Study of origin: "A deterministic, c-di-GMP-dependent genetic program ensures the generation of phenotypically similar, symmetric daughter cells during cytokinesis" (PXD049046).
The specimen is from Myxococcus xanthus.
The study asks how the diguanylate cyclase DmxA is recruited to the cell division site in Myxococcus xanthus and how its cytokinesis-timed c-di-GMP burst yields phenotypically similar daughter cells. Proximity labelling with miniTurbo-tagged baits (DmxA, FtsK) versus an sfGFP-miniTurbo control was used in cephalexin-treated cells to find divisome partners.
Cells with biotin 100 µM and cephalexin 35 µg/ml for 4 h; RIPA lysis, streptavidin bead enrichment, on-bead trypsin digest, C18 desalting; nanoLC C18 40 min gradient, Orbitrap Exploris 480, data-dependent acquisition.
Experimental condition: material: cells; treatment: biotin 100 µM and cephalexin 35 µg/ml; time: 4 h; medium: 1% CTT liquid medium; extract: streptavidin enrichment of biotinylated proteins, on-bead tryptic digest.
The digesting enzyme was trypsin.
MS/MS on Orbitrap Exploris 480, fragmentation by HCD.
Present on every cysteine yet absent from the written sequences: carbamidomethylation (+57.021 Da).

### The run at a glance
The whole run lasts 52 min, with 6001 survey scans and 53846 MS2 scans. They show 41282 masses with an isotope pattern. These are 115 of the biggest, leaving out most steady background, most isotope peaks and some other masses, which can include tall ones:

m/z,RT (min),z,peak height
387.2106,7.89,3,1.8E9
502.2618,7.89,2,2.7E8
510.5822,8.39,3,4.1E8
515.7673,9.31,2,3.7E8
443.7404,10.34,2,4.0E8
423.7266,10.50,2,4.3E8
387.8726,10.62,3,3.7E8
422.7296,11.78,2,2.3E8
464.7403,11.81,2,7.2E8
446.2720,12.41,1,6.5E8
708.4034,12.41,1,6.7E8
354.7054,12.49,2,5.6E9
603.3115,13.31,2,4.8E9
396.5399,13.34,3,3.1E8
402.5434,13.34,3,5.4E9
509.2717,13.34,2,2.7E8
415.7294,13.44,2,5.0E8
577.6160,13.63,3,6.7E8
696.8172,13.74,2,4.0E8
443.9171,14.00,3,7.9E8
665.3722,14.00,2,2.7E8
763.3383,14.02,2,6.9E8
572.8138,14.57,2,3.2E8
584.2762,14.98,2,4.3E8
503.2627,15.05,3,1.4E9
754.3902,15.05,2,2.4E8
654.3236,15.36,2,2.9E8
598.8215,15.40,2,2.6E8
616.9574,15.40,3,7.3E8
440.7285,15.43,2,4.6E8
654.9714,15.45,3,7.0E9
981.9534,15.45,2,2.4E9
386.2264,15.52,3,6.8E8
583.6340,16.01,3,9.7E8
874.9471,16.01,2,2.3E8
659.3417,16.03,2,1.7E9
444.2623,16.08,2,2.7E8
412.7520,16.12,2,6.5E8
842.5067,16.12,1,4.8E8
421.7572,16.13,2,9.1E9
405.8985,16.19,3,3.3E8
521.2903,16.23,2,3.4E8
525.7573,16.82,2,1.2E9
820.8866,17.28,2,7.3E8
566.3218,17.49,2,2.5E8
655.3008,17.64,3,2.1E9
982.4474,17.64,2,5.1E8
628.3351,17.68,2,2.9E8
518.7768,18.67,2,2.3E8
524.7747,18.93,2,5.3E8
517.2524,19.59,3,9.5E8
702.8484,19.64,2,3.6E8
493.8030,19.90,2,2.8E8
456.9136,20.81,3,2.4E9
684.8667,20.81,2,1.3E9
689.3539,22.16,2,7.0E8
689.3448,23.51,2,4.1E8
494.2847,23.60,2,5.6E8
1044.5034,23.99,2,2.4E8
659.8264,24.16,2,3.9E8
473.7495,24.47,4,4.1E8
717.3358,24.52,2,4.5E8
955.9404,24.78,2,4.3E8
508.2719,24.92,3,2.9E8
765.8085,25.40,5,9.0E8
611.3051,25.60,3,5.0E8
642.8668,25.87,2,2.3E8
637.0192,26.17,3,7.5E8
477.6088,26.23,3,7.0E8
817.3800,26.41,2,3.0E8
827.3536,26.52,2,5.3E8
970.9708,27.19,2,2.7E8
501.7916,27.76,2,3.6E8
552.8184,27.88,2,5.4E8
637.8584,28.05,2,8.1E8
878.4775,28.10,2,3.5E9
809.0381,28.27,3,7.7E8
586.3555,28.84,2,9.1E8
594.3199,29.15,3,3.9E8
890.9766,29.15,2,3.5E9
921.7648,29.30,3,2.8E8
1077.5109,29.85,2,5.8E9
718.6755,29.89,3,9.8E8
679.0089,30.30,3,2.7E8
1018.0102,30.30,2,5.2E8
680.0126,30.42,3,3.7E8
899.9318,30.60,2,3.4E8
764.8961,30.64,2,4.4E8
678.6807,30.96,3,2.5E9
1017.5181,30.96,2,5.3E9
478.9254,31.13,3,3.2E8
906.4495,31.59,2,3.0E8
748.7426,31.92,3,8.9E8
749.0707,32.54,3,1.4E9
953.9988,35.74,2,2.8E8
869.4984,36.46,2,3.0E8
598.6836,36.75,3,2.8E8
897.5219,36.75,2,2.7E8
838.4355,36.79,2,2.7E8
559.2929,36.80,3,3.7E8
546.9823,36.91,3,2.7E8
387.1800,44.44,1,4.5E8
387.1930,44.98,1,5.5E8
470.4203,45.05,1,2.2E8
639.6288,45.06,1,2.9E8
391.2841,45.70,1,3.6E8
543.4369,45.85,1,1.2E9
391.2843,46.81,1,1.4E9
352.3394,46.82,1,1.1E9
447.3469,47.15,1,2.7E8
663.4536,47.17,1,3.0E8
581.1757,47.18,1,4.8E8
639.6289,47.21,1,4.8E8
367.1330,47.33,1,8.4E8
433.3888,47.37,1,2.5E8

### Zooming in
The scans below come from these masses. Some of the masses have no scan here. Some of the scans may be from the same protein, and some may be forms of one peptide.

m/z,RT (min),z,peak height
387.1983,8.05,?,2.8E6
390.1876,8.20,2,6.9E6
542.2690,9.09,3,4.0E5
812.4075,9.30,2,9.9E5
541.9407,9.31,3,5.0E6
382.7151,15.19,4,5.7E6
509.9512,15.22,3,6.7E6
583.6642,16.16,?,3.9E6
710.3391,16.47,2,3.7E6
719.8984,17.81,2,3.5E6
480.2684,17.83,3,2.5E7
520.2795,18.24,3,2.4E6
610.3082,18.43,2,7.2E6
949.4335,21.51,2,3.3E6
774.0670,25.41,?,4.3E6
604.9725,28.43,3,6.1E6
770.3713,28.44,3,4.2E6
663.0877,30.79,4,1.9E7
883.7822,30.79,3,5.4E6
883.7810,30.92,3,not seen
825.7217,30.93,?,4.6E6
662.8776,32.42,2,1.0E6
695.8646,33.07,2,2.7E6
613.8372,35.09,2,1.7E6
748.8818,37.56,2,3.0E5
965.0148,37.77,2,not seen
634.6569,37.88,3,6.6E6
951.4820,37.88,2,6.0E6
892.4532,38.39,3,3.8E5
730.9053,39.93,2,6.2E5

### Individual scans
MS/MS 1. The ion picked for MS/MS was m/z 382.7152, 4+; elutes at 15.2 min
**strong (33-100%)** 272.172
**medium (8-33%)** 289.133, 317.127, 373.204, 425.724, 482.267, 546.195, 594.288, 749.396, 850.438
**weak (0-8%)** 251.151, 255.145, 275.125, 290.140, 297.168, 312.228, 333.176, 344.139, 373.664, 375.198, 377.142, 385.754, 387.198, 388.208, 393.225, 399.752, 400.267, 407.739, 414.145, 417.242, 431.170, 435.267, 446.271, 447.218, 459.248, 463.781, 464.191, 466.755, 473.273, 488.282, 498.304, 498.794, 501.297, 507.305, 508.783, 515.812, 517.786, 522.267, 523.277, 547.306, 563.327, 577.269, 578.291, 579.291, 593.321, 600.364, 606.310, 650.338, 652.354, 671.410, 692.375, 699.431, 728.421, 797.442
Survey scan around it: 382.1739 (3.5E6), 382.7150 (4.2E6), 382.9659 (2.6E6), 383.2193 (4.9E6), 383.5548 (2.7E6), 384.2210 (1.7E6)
Ion assignments: 255.145 y2-NH3; 272.172 y2; 312.228 b3; 387.198 y3; 388.208 internal-LHH; 399.752 b7²⁺; 435.267 b8²⁺; 463.781 b9²⁺; 699.431 b6
Matches:
1. VVLLHHVAGSQDPR, probability 99%
Source protein: HEAT repeat domain-containing protein (Q8KRC8)
Further peaks fit a co-eluting peptide: LALTGEYPKR/3 at m/z 383.22, with 400.267 y3; 563.327 y4; 692.375 y5; 749.396 y6; 850.438 y7

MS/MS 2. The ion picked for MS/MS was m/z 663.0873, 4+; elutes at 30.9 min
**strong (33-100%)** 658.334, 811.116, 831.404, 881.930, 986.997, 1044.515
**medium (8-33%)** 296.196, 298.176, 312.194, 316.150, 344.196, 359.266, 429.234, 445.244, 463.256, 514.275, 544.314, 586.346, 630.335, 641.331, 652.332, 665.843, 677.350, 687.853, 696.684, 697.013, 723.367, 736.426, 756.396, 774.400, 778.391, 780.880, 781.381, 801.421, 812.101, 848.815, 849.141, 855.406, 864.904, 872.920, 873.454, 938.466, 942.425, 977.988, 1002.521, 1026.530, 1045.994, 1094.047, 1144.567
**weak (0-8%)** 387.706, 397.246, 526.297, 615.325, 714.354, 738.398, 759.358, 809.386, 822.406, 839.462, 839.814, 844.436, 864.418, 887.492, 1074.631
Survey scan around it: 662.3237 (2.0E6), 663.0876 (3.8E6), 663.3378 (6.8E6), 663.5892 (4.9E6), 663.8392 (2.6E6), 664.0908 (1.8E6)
Ion assignments: 312.194 internal-PLT; 316.150 internal-TVD; 344.196 b3-H2O; 359.266 y3; 429.234 internal-ITVD; 445.244 b4-H2O; 463.256 b4; 544.314 b5-H2O; 630.335 y10²⁺; 658.334 y17³⁺; 677.350 b6; 687.853 y11²⁺; 696.684 y18³⁺; 697.013 y18³⁺ 13C; 714.354 y12-H2O²⁺; 723.367 y12²⁺; 736.426 y6; 756.396 b7-H2O; 774.400 b7; 780.880 y13²⁺; 781.381 y13²⁺ 13C; 822.406 y14-H2O²⁺; 831.404 y14²⁺; 872.920 y15-H2O²⁺; 881.930 y15²⁺; 887.492 b8; 938.466 y16²⁺; 977.988 y17-H2O²⁺; 986.997 y17²⁺; 1002.521 y8; 1044.515 y18²⁺; 1094.047 y19²⁺; 1144.567 y20²⁺
Matches:
1. FTITVDPLTTDADEKEHTFELVK, probability 50%
2. FTLTVDPLTTDADEKEHTFELVK, probability 50%
Source protein: HEAT repeat domain-containing protein (Q8KRC8)

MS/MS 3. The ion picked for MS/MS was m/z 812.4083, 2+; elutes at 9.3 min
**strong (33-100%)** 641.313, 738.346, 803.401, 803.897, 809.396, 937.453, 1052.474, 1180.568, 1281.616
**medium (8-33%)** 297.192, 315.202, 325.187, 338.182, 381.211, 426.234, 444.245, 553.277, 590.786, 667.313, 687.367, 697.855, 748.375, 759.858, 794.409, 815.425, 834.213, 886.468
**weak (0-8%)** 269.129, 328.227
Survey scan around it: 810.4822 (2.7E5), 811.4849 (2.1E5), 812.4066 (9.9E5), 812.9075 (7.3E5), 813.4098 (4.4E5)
Ion assignments: 325.187 b4-H2O; 338.182 y2; 426.234 b5-H2O; 444.245 b5; 553.277 y4; 590.786 y10²⁺; 641.313 y11²⁺; 667.313 y5; 687.367 b7; 697.855 y12²⁺; 738.346 y6; 748.375 y13²⁺; 803.401 parent-H2O²⁺; 803.897 parent-NH3²⁺; 809.396 y7; 815.425 b8; 886.468 b9; 937.453 y8; 1052.474 y9; 1180.568 y10; 1281.616 y11
Matches:
1. AGTITKDQAANSQYR, probability 99%
Source protein: Stp1/IreP family PP2C-type Ser/Thr phosphatase (HNV28_02915, A0A4Y6CC28)

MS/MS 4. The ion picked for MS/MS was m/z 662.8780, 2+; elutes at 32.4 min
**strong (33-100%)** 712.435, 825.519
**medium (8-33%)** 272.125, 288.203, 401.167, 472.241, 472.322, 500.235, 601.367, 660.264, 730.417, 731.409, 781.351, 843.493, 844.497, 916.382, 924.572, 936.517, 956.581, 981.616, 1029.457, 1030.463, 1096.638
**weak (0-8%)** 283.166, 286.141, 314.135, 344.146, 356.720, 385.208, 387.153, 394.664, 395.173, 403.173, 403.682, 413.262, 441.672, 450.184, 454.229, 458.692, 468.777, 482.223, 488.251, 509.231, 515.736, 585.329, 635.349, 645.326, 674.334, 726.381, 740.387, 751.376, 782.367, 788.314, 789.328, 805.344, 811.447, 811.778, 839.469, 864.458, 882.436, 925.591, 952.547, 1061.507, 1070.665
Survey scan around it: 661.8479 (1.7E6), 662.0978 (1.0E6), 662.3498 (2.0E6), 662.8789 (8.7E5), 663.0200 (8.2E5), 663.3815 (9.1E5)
Ion assignments: 272.125 internal-DGV; 286.141 internal-LDG; 288.203 y2; 344.146 b3; 356.720 y6²⁺; 385.208 internal-LDGV; 401.167 b4; 413.262 y7²⁺; 472.241 a5; 482.223 b5-H2O; 500.235 b5; 712.435 y6; 825.519 y7; 981.616 y9; 1096.638 y10
Matches:
1. DLDGVLPVEVLR, probability 99%
Source protein: GTP-binding protein (BHS09_12985, A0AAE6FYT3)
Further peaks fit a co-eluting peptide: THEYEQQLIIEEAILR/3 at m/z 662.35, with 472.322 y4; 601.367 y5; 660.264 b5; 843.493 y7; 916.382 b7; 956.581 y8; 1029.457 b8

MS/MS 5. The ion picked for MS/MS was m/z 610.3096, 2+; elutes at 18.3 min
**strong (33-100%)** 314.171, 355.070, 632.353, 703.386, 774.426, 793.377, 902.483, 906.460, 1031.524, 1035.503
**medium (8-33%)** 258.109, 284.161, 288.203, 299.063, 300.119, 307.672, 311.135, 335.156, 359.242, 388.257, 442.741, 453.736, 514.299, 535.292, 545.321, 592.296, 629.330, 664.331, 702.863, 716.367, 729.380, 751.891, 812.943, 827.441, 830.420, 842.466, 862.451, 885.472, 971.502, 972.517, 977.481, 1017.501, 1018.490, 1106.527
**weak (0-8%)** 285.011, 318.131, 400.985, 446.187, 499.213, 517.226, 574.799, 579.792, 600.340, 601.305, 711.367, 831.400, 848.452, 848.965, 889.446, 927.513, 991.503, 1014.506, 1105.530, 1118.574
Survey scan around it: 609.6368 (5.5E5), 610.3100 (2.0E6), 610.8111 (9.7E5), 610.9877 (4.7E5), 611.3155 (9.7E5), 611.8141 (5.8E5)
Ion assignments: 288.203 y2; 300.119 b3-H2O; 307.672 y5-H2O²⁺; 318.131 b3; 359.242 y3; 442.741 y8-H2O²⁺; 446.187 b4; 499.213 b5-H2O; 517.226 b5; 545.321 y4; 601.305 parent-H2O²⁺; 632.353 y5; 703.386 y6; 774.426 y7; 885.472 y8-NH3; 902.483 y8; 1014.506 y9-NH3; 1031.524 y9; 1118.574 y10
Matches:
1. TSEQAASWALR, probability 99%
Source protein: HEAT repeat domain-containing protein (Q8KRC8)

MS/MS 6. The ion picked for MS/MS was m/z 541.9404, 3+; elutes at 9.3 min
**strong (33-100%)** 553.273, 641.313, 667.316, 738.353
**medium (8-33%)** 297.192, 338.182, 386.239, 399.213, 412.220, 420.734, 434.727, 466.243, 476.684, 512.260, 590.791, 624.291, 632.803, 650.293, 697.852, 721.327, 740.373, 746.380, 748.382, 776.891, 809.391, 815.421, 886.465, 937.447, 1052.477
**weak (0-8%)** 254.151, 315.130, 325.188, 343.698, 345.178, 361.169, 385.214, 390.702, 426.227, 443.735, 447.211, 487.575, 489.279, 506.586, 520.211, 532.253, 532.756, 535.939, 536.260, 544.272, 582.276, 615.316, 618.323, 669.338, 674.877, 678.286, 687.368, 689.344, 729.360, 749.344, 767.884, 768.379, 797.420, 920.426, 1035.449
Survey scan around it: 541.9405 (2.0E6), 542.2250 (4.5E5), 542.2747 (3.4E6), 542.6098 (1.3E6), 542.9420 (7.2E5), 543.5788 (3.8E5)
Same neutral mass as scan 3, in a different charge state and at about the same time. Shared peaks include that scan's y6, y7, y8, y9, y10²⁺, y11²⁺, y12²⁺ and y13²⁺.
Ion assignments: 315.130 internal-DQA; 325.188 b4-H2O; 338.182 y2; 345.178 internal-TKD; 361.169 y6-NH3²⁺; 399.213 b8-H2O²⁺; 434.727 b9-H2O²⁺; 443.735 b9²⁺; 466.243 y3; 535.939 parent-H2O³⁺; 536.260 parent-NH3³⁺; 553.273 y4; 582.276 y10-NH3²⁺; 590.791 y10²⁺; 632.803 y11-NH3²⁺; 641.313 y11²⁺; 650.293 y5-NH3; 667.316 y5; 687.368 b7; 689.344 y12-NH3²⁺; 697.852 y12²⁺; 721.327 y6-NH3; 738.353 y6; 748.382 y13²⁺; 767.884 y14-H2O²⁺; 768.379 y14-NH3²⁺; 776.891 y14²⁺; 797.420 b8-H2O; 809.391 y7; 815.421 b8; 886.465 b9; 920.426 y8-NH3; 937.447 y8; 1035.449 y9-NH3; 1052.477 y9
Matches:
1. AGTITKDQAANSQYR, probability 99%
Source protein: Stp1/IreP family PP2C-type Ser/Thr phosphatase (HNV28_02915, A0A4Y6CC28)

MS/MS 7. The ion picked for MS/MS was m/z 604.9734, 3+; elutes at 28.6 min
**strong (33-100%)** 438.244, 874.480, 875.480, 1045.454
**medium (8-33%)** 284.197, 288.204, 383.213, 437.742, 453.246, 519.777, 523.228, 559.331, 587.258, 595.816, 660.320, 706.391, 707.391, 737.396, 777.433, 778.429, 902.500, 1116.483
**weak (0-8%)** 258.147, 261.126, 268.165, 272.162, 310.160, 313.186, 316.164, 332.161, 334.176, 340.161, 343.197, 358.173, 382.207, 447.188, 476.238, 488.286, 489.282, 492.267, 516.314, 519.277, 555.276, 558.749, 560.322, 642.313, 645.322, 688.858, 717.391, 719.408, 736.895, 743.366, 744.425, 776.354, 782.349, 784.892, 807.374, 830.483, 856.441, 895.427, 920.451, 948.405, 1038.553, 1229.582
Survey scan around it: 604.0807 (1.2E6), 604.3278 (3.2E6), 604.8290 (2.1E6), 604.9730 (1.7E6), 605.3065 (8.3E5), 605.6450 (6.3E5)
Ion assignments: 284.197 b3; 383.213 y3; 523.228 y9²⁺; 558.749 y10²⁺; 645.322 y5; 776.354 y6; 948.405 y8; 1045.454 y9; 1116.483 y10; 1229.582 y11
Matches:
1. LLGAASALAPGDMFDHAR, probability 90%
Source protein: GTP-binding protein (BHS09_12985, A0AAE6FYT3)
Further peaks fit a co-eluting peptide: GLYPAFAAELR/2 at m/z 604.33, with 288.204 y2; 334.176 b3; 488.286 y4; 706.391 y6; 874.480 y8; 920.451 b9

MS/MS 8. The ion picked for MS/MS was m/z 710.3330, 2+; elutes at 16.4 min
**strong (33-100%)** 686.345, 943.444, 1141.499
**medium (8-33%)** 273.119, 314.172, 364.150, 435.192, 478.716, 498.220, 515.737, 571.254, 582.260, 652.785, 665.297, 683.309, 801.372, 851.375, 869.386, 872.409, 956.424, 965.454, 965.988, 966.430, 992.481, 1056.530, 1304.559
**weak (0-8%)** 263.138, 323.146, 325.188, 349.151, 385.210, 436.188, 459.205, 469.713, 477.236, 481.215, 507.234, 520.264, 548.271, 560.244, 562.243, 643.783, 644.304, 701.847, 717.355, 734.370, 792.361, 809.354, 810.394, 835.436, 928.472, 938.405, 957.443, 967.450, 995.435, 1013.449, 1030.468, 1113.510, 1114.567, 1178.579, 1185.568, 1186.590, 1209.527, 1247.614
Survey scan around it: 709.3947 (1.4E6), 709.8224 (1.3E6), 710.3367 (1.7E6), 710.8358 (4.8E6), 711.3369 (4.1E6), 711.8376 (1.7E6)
Ion assignments: 314.172 internal-AEL; 364.150 b3; 385.210 internal-AELA; 477.236 b4; 548.271 b5; 686.345 y6; 801.372 y7; 872.409 y8; 943.444 y9; 1056.530 y10; 1185.568 y11
Matches:
1. YAELAADPGEVER, probability 90%
Source protein: Tryptophan--tRNA ligase (agmD, Q84FE2)

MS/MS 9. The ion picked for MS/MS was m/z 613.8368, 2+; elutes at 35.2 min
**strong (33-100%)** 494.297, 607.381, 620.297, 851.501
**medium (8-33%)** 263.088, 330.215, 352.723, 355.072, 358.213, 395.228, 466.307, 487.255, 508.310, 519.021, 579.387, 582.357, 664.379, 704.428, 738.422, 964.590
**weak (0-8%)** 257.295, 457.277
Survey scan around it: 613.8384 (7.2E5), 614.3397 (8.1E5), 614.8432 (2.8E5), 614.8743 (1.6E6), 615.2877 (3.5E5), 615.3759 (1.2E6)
Ion assignments: 263.088 y2; 358.213 internal-PFL; 395.228 internal-PPTV; 457.277 internal-VPFL; 487.255 internal-PFLE; 494.297 internal-PPTVV; 508.310 b5; 579.387 a6; 607.381 b6; 620.297 y5; 704.428 b7; 851.501 b8; 964.590 b9
Matches:
1. IPPTVVPFLED, probability 99%
Source protein: HEAT repeat domain-containing protein (Q8KRC8)

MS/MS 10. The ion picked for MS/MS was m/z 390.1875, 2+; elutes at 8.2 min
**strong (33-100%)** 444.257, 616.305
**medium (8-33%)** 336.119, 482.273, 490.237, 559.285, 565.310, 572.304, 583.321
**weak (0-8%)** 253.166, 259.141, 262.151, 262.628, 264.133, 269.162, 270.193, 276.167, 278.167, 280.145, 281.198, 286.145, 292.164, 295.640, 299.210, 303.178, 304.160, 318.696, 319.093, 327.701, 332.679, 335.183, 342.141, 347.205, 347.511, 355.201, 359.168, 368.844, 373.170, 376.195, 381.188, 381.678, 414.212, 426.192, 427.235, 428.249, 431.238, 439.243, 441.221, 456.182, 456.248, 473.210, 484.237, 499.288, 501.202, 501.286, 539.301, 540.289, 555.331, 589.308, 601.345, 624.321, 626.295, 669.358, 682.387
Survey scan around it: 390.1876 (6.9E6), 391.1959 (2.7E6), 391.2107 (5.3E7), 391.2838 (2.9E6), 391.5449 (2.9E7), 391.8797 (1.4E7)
Ion assignments: 259.141 y2-NH3; 276.167 y2; 280.145 y5²⁺; 336.119 b3; 347.205 y3; 381.678 parent-NH3²⁺; 427.235 y4-NH3; 444.257 y4; 559.285 y5; 616.305 y6
Matches:
1. YGDPATR, probability 99%
Source protein: HEAT repeat domain-containing protein (Q8KRC8)

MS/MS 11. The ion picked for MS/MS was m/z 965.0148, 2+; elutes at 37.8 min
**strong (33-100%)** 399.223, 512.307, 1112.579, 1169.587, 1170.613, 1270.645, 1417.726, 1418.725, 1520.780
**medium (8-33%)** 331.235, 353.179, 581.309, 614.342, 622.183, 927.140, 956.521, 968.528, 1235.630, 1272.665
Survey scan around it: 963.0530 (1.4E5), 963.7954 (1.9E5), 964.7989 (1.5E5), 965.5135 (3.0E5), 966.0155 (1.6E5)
Ion assignments: 331.235 y3; 399.223 b4; 512.307 b5; 968.528 y7; 1112.579 y9; 1169.587 y10; 1270.645 y11; 1417.726 y12; 1418.725 y12 13C
Matches:
1. GLLDIFTGGSGPEK(bio)ALK, probability 40%
Source protein: HEAT repeat domain-containing protein (Q8KRC8), if the peptide is right

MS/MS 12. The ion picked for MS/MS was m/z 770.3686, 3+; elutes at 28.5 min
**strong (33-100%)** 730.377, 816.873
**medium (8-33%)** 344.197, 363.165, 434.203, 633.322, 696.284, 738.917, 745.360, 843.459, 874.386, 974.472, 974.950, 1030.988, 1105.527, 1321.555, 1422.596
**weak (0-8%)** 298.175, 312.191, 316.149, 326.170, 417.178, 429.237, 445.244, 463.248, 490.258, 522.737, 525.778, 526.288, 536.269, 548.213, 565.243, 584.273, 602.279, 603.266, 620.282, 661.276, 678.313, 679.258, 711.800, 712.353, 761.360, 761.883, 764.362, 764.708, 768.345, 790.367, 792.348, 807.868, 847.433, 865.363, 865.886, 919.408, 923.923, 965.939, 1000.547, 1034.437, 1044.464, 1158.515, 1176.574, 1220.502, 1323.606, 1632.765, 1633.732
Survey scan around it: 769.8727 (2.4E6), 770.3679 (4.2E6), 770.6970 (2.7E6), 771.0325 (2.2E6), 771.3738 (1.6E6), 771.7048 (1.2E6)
Ion assignments: 312.191 internal-PLT; 316.149 internal-TVD; 326.170 internal-DPL; 344.197 b3-H2O; 445.244 b4-H2O; 463.248 b4; 661.276 y11²⁺; 711.800 y12²⁺; 764.362 parent-H2O³⁺; 768.345 y13²⁺; 790.367 y6; 807.868 y14-H2O²⁺; 816.873 y14²⁺; 865.886 y15-NH3²⁺; 874.386 y15²⁺; 919.408 y7; 923.923 y16²⁺; 965.939 y17-NH3²⁺; 1030.988 y18²⁺; 1034.437 y8; 1220.502 y10; 1321.555 y11; 1422.596 y12; 1632.765 y14
Matches:
1. FTITVDPLTTDADEKEHTFE, probability 50%
2. FTLTVDPLTTDADEKEHTFE, probability 50%
Source protein: HEAT repeat domain-containing protein (Q8KRC8)

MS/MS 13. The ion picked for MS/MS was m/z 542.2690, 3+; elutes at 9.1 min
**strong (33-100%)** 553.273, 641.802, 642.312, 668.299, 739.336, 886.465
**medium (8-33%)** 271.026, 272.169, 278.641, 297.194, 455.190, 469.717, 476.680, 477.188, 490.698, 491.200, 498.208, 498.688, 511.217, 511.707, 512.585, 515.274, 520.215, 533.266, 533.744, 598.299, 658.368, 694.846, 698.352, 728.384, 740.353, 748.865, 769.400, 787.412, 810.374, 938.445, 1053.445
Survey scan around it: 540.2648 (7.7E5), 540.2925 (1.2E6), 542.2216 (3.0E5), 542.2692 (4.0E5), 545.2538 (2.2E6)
Against scan 3, this peptide measures about 0.98 Da heavier. The peaks in common include that scan's b9 and y4. Moved by the same mass: that scan's y5 to 668.299, y6 to 739.336, y7 to 810.374, y8 to 938.445, y9 to 1053.445.
Ion assignments: 469.717 y8²⁺; 553.273 y4; 641.802 y11²⁺; 668.299 y5; 698.352 y12²⁺; 739.336 y6; 740.353 y13-NH3²⁺; 748.865 y13²⁺; 810.374 y7; 886.465 b9; 938.445 y8; 1053.445 y9
Matches:
1. AGTITKDQAAN(deam)SQYR, probability 99%
Source protein: Stp1/IreP family PP2C-type Ser/Thr phosphatase (HNV28_02915, A0A4Y6CC28)

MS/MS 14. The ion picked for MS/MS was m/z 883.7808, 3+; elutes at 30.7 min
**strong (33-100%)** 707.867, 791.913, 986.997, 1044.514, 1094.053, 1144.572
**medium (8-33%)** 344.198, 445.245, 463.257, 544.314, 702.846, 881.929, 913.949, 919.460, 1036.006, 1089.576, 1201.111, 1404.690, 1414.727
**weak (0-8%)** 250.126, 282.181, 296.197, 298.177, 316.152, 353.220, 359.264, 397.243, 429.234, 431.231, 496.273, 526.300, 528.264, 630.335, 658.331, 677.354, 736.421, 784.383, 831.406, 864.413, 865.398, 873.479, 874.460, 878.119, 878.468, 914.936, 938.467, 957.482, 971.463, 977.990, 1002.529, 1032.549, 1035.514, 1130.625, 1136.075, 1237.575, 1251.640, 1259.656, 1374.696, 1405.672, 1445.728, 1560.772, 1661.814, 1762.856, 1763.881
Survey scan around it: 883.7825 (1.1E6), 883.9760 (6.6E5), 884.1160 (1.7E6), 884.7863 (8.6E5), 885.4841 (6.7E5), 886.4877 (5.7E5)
Ion assignments: 316.152 internal-TVD; 344.198 b3-H2O; 359.264 y3; 429.234 internal-ITVD; 445.245 b4-H2O; 463.257 b4; 528.264 internal-PLTTD; 544.314 b5-H2O; 630.335 y10²⁺; 677.354 b6; 736.421 y6; 831.406 y14²⁺; 873.479 y7; 878.119 parent-NH3³⁺; 881.929 y15²⁺; 938.467 y16²⁺; 977.990 y17-H2O²⁺; 986.997 y17²⁺; 1002.529 y8; 1035.514 y18-H2O²⁺; 1036.006 y18-NH3²⁺; 1044.514 y18²⁺; 1089.576 b10; 1094.053 y19²⁺; 1130.625 y9; 1144.572 y20²⁺; 1201.111 y21²⁺; 1251.640 y22²⁺; 1259.656 y10; 1374.696 y11; 1445.728 y12; 1560.772 y13; 1661.814 y14; 1762.856 y15
Matches:
1. FTITVDPLTTDADEKEHTFELVK, probability 50%
2. FTLTVDPLTTDADEKEHTFELVK, probability 50%
Source protein: HEAT repeat domain-containing protein (Q8KRC8)

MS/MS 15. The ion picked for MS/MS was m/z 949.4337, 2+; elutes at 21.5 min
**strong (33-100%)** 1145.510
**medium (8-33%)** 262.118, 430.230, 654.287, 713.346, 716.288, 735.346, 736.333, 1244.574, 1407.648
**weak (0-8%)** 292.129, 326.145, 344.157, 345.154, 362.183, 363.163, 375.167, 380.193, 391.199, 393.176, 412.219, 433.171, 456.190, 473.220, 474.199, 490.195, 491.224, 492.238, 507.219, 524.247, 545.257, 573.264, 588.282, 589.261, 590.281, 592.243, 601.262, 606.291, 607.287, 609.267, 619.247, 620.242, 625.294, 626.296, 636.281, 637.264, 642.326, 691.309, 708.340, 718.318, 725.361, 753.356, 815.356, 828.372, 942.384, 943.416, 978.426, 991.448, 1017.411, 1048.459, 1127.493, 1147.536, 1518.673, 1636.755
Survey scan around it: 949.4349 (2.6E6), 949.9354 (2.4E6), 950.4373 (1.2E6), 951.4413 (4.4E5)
Ion assignments: 262.118 b2; 292.129 internal-QY; 326.145 internal-NTQ-H2O; 344.157 internal-NTQ; 345.154 b3-H2O; 363.163 b3; 375.167 internal-TQY-H2O; 391.199 internal-QYV; 393.176 internal-TQY; 412.219 y4-H2O; 430.230 y4; 433.171 internal-PGYD; 474.199 b4-NH3; 491.224 b4; 507.219 internal-NTQY; 545.257 y5; 573.264 y11²⁺; 601.262 internal-PGYDPA; 626.296 a5; 636.281 b5-H2O; 637.264 b5-NH3; 654.287 b5; 713.346 y7; 725.361 a6; 735.346 b6-H2O; 736.333 b6-NH3; 753.356 b6; 828.372 y8; 1048.459 y10; 1127.493 y11-H2O; 1145.510 y11; 1244.574 y12; 1407.648 y13; 1518.673 y14-NH3; 1636.755 y15
Matches:
1. FNTQYVPGYDPADPEGK, probability 99%
Source protein: Tryptophan--tRNA ligase (agmD, Q84FE2)

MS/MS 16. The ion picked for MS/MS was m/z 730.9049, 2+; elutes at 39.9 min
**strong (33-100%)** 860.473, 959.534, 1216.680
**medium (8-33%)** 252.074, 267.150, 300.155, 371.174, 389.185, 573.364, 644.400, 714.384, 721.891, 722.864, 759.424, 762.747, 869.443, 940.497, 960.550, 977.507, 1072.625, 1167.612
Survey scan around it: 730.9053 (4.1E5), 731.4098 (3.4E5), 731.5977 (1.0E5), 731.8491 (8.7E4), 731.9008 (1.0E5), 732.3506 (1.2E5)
Ion assignments: 300.155 internal-DAL; 371.174 b4-H2O; 389.185 b4; 573.364 y5; 644.400 y6; 759.424 y7; 860.473 y8; 959.534 y9; 1072.625 y10; 1216.680 y12
Matches:
1. MIGSLVTDALELAK, probability 99%
Source protein: Serine acetyltransferase (BHS09_37265, A0AAE6KWC9)

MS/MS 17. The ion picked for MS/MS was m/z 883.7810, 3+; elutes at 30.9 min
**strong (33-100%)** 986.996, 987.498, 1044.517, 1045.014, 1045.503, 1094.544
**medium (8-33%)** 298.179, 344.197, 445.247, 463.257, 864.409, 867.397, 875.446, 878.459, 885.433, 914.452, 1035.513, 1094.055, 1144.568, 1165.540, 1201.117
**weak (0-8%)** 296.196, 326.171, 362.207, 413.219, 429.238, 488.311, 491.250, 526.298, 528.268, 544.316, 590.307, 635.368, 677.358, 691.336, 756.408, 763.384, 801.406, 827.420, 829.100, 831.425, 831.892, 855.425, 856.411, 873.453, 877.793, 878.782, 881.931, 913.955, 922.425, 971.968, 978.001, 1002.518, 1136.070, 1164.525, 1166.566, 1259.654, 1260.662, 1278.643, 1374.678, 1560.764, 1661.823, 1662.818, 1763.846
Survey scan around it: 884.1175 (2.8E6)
Ion assignments: 326.171 internal-DPL; 344.197 b3-H2O; 362.207 b3; 429.238 internal-ITVD; 445.247 b4-H2O; 463.257 b4; 488.311 y4; 491.250 internal-TFEL; 528.268 internal-PLTTD; 544.316 b5-H2O; 635.368 y5; 677.358 b6; 756.408 b7-H2O; 763.384 y20³⁺; 877.793 parent-H2O³⁺; 881.931 y15²⁺; 978.001 y17-H2O²⁺; 986.996 y17²⁺; 987.498 y17²⁺ 13C; 1002.518 y8; 1035.513 y18-H2O²⁺; 1044.517 y18²⁺; 1045.014 y18²⁺ 13C; 1094.055 y19²⁺; 1136.070 y20-NH3²⁺; 1144.568 y20²⁺; 1201.117 y21²⁺; 1259.654 y10; 1260.662 y10 13C; 1374.678 y11; 1560.764 y13; 1661.823 y14; 1662.818 y14 13C
Matches:
1. FTITVDPLTTDADEKEHTFELVK, probability 50%
2. FTLTVDPLTTDADEKEHTFELVK, probability 50%
Source protein: HEAT repeat domain-containing protein (Q8KRC8)

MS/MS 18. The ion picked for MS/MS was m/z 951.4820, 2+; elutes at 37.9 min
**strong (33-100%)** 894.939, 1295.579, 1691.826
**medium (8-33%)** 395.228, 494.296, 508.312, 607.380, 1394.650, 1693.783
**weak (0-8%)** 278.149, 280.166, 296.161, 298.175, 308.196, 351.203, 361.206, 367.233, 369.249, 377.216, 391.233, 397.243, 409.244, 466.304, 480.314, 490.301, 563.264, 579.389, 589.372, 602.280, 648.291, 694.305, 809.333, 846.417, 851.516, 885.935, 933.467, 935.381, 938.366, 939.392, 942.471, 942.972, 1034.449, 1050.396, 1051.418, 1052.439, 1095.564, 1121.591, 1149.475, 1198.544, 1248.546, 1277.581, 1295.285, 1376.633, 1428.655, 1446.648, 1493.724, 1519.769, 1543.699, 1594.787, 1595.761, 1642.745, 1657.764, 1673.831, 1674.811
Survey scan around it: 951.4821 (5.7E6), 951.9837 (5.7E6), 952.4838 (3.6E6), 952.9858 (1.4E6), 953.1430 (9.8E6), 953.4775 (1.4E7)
Relative to scan 9, this peptide measures about 675.29 Da heavier. Shared peaks include scan 9's b5, b6 and b8. Shifted by that mass: scan 9's y2 to 938.366 (y8 here), y5 to 1295.579 (y11 here).
Ion assignments: 278.149 internal-PPT-H2O; 280.166 internal-PTV-H2O; 296.161 internal-PPT; 298.175 internal-PTV; 308.196 b3; 361.206 y3; 391.233 b4-H2O; 395.228 internal-PPTV; 397.243 internal-PTVV; 409.244 b4; 480.314 a5; 490.301 b5-H2O; 494.296 internal-PPTVV; 508.312 b5; 563.264 y5; 579.389 a6; 589.372 b6-H2O; 602.280 internal-PFLED; 607.380 b6; 648.291 y11²⁺; 694.305 y6; 809.333 y7; 846.417 y15²⁺; 851.516 b8; 885.935 y16-H2O²⁺; 894.939 y16²⁺; 938.366 y8; 942.471 parent-H2O²⁺; 942.972 parent-NH3²⁺; 1034.449 y9-NH3; 1198.544 y10; 1277.581 y11-H2O; 1295.579 y11; 1376.633 y12-H2O; 1394.650 y12; 1493.724 y13; 1594.787 y14; 1673.831 y15-H2O; 1674.811 y15-NH3; 1691.826 y15
Matches:
1. IPPTVVPFLEDMSDDVK, probability 99%
Source protein: HEAT repeat domain-containing protein (Q8KRC8)

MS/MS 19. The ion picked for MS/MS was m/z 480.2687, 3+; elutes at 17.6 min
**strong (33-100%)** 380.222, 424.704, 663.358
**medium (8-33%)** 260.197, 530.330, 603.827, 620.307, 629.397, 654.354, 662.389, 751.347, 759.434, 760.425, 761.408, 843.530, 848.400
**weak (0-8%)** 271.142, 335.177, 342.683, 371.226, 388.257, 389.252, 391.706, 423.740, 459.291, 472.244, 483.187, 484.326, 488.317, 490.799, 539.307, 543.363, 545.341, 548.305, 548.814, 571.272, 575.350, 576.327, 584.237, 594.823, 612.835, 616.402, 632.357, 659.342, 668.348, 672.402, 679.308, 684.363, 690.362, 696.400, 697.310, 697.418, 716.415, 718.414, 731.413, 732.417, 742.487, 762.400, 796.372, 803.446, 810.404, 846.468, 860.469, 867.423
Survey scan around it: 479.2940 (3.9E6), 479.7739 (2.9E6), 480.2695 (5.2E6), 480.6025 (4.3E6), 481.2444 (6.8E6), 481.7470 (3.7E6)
Ion assignments: 260.197 y2; 271.142 internal-AAQ; 371.226 y3-NH3; 388.257 y3; 459.291 y4; 483.187 internal-TEDH; 490.799 y9²⁺; 530.330 y5; 539.307 y10-H2O²⁺; 548.305 y10²⁺; 603.827 y11-H2O²⁺; 612.835 y11²⁺; 629.397 y6; 654.354 y12-H2O²⁺; 663.358 y12²⁺; 679.308 b6-H2O; 697.310 b6; 742.487 y7; 810.404 b7; 843.530 y8
Matches:
1. LTEDHTLVAAQLK, probability 99%
Source protein: Stp1/IreP family PP2C-type Ser/Thr phosphatase (HNV28_02915, A0A4Y6CC28)
Further peaks fit a co-eluting peptide: ISPSSVLTR/2 at m/z 480.28, with 389.252 y3; 488.317 y4; 575.350 y5; 759.434 y7; 846.468 y8

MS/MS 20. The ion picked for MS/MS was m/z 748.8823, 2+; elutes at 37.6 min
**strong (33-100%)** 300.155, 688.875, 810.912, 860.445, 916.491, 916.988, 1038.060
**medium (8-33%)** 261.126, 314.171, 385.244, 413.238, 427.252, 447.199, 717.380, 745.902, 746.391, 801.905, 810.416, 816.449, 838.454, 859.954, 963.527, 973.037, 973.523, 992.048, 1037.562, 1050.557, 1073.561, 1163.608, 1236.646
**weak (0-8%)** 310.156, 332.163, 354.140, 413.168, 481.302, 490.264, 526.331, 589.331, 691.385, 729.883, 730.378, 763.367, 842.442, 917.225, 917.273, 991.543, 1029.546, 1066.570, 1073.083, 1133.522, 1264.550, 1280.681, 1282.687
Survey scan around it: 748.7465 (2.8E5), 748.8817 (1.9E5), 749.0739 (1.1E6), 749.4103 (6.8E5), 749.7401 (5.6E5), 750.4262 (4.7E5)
Ion assignments: 261.126 b2; 447.199 b3; 490.264 y4; 589.331 y5; 717.380 y6; 816.449 y7; 963.527 y8; 1050.557 y9; 1236.646 y10
Matches:
1. M(ox)LWSFVQVLSDR, probability 90%
Source protein: Stp1/IreP family PP2C-type Ser/Thr phosphatase (HNV28_02915, A0A4Y6CC28)
Further peaks fit a co-eluting peptide: VAEILVENGRPVEFGQALFR/3 at m/z 748.74, with 300.155 b3; 413.238 b4; 691.385 y6; 838.454 y7; 1066.570 y9

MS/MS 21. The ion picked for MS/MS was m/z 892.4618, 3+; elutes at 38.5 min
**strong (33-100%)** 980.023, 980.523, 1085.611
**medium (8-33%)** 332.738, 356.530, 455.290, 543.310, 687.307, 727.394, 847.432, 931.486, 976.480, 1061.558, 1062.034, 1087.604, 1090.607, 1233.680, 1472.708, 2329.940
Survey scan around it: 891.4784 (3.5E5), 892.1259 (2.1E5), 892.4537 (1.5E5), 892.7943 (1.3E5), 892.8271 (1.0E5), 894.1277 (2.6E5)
Ion assignments: -
Matches: unidentified

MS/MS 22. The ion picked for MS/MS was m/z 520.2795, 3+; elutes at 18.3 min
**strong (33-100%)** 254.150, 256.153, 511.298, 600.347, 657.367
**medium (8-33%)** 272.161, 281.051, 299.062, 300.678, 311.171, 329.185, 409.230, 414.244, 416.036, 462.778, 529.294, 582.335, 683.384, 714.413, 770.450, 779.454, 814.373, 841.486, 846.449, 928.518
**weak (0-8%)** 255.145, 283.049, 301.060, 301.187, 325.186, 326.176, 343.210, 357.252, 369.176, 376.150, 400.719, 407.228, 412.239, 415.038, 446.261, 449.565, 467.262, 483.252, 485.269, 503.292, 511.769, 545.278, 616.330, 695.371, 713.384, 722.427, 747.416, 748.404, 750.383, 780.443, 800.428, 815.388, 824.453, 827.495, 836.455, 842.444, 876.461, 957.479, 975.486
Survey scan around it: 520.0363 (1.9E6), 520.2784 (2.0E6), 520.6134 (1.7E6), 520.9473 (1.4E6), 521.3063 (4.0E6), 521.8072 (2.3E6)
Ion assignments: 254.150 b3-H2O; 272.161 b3; 311.171 b4-H2O; 329.185 b4; 582.335 b7-H2O; 600.347 b7; 657.367 b8; 770.450 b9
Matches:
1. TLGGVATGLDDEVRR, probability 65%
Source protein: histidine kinase (BHS09_34880, A0AAE6G6A9), if the peptide is right

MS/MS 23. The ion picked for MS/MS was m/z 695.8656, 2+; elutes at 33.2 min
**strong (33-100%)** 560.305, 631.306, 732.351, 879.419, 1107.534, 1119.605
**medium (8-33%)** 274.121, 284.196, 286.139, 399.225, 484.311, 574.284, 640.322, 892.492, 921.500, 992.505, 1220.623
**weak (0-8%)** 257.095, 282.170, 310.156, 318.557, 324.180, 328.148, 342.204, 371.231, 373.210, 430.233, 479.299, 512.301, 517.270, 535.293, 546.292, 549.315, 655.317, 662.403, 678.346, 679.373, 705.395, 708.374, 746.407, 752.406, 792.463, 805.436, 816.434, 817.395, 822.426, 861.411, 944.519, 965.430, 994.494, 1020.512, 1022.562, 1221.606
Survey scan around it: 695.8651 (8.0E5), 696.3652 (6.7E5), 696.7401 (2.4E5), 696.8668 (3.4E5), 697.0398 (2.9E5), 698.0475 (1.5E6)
Ion assignments: 284.196 b3; 342.204 internal-LLD; 371.231 a4; 373.210 y3; 399.225 b4; 430.233 y4; 484.311 a5; 512.301 b5; 517.270 y5; 574.284 y6; 631.306 y7; 732.351 y8; 861.411 y9-H2O; 879.419 y9; 992.505 y10; 1107.534 y11; 1220.623 y12
Matches:
1. GLLDIFTGGSGPEK, probability 99%
Source protein: HEAT repeat domain-containing protein (Q8KRC8)

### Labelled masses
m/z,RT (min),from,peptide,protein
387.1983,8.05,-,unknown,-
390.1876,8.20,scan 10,YGDPATR,HEAT repeat domain-containing protein (Q8KRC8)
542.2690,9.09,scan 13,AGTITKDQAAN(deam)SQYR,Stp1/IreP family PP2C-type Ser/Thr phosphatase (A0A4Y6CC28)
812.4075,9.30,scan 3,AGTITKDQAANSQYR,Stp1/IreP family PP2C-type Ser/Thr phosphatase (A0A4Y6CC28)
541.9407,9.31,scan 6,AGTITKDQAANSQYR,Stp1/IreP family PP2C-type Ser/Thr phosphatase (A0A4Y6CC28)
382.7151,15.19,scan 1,VVLLHHVAGSQDPR,HEAT repeat domain-containing protein (Q8KRC8)
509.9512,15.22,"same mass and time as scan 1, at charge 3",VVLLHHVAGSQDPR,HEAT repeat domain-containing protein (Q8KRC8)
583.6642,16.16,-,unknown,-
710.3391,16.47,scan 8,YAELAADPGEVER,agmD
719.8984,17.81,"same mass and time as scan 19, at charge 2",LTEDHTLVAAQLK,Stp1/IreP family PP2C-type Ser/Thr phosphatase (A0A4Y6CC28)
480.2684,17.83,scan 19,LTEDHTLVAAQLK,Stp1/IreP family PP2C-type Ser/Thr phosphatase (A0A4Y6CC28)
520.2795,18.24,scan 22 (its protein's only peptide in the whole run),TLGGVATGLDDEVRR (uncertain),"histidine kinase (A0AAE6G6A9), if the peptide is right (rests on one peptide)"
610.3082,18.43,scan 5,TSEQAASWALR,HEAT repeat domain-containing protein (Q8KRC8)
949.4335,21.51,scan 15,FNTQYVPGYDPADPEGK,agmD
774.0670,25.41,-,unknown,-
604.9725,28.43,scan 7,LLGAASALAPGDMFDHAR,GTP-binding protein (A0AAE6FYT3)
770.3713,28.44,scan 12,FTITVDPLTTDADEKEHTFE (I or L uncertain),HEAT repeat domain-containing protein (Q8KRC8)
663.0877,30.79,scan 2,FTITVDPLTTDADEKEHTFELVK (I or L uncertain),HEAT repeat domain-containing protein (Q8KRC8)
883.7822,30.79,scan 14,FTITVDPLTTDADEKEHTFELVK (I or L uncertain),HEAT repeat domain-containing protein (Q8KRC8)
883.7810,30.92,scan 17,FTITVDPLTTDADEKEHTFELVK (I or L uncertain),HEAT repeat domain-containing protein (Q8KRC8)
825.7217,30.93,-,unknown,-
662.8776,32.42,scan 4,DLDGVLPVEVLR,GTP-binding protein (A0AAE6FYT3)
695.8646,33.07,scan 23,GLLDIFTGGSGPEK,HEAT repeat domain-containing protein (Q8KRC8)
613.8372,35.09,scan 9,IPPTVVPFLED,HEAT repeat domain-containing protein (Q8KRC8)
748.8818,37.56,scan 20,M(ox)LWSFVQVLSDR,Stp1/IreP family PP2C-type Ser/Thr phosphatase (A0A4Y6CC28)
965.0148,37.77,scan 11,GLLDIFTGGSGPEK(bio)ALK (only a guess),"HEAT repeat domain-containing protein (Q8KRC8), if the peptide is right"
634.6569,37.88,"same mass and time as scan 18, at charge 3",IPPTVVPFLEDMSDDVK,HEAT repeat domain-containing protein (Q8KRC8)
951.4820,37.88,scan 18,IPPTVVPFLEDMSDDVK,HEAT repeat domain-containing protein (Q8KRC8)
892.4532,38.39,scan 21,unknown,-
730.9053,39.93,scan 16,MIGSLVTDALELAK,Serine acetyltransferase (A0AAE6KWC9)

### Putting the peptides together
- Scans 1, 2, 5, 9, 10, 12, 14, 17, 18 and 23: 8 peptides of HEAT repeat domain-containing protein (Q8KRC8). These scans cover residues 2-15, 27-33, 56-78, 95-105 and 139-169 of its 243 residues. Scan 11 may belong here too.
- Scans 3, 6, 13, 19 and 20: 3 peptides of Stp1/IreP family PP2C-type Ser/Thr phosphatase (HNV28_02915, A0A4Y6CC28). These scans cover residues 148-175 and 389-400 of its 427 residues.
- Scans 4 and 7: 2 peptides of GTP-binding protein (BHS09_12985, A0AAE6FYT3). These scans cover residues 144-155 and 269-286 of its 374 residues.
- Scans 8 and 15: 2 peptides of Tryptophan--tRNA ligase (agmD, Q84FE2). These scans cover residues 160-176 and 308-320 of its 347 residues.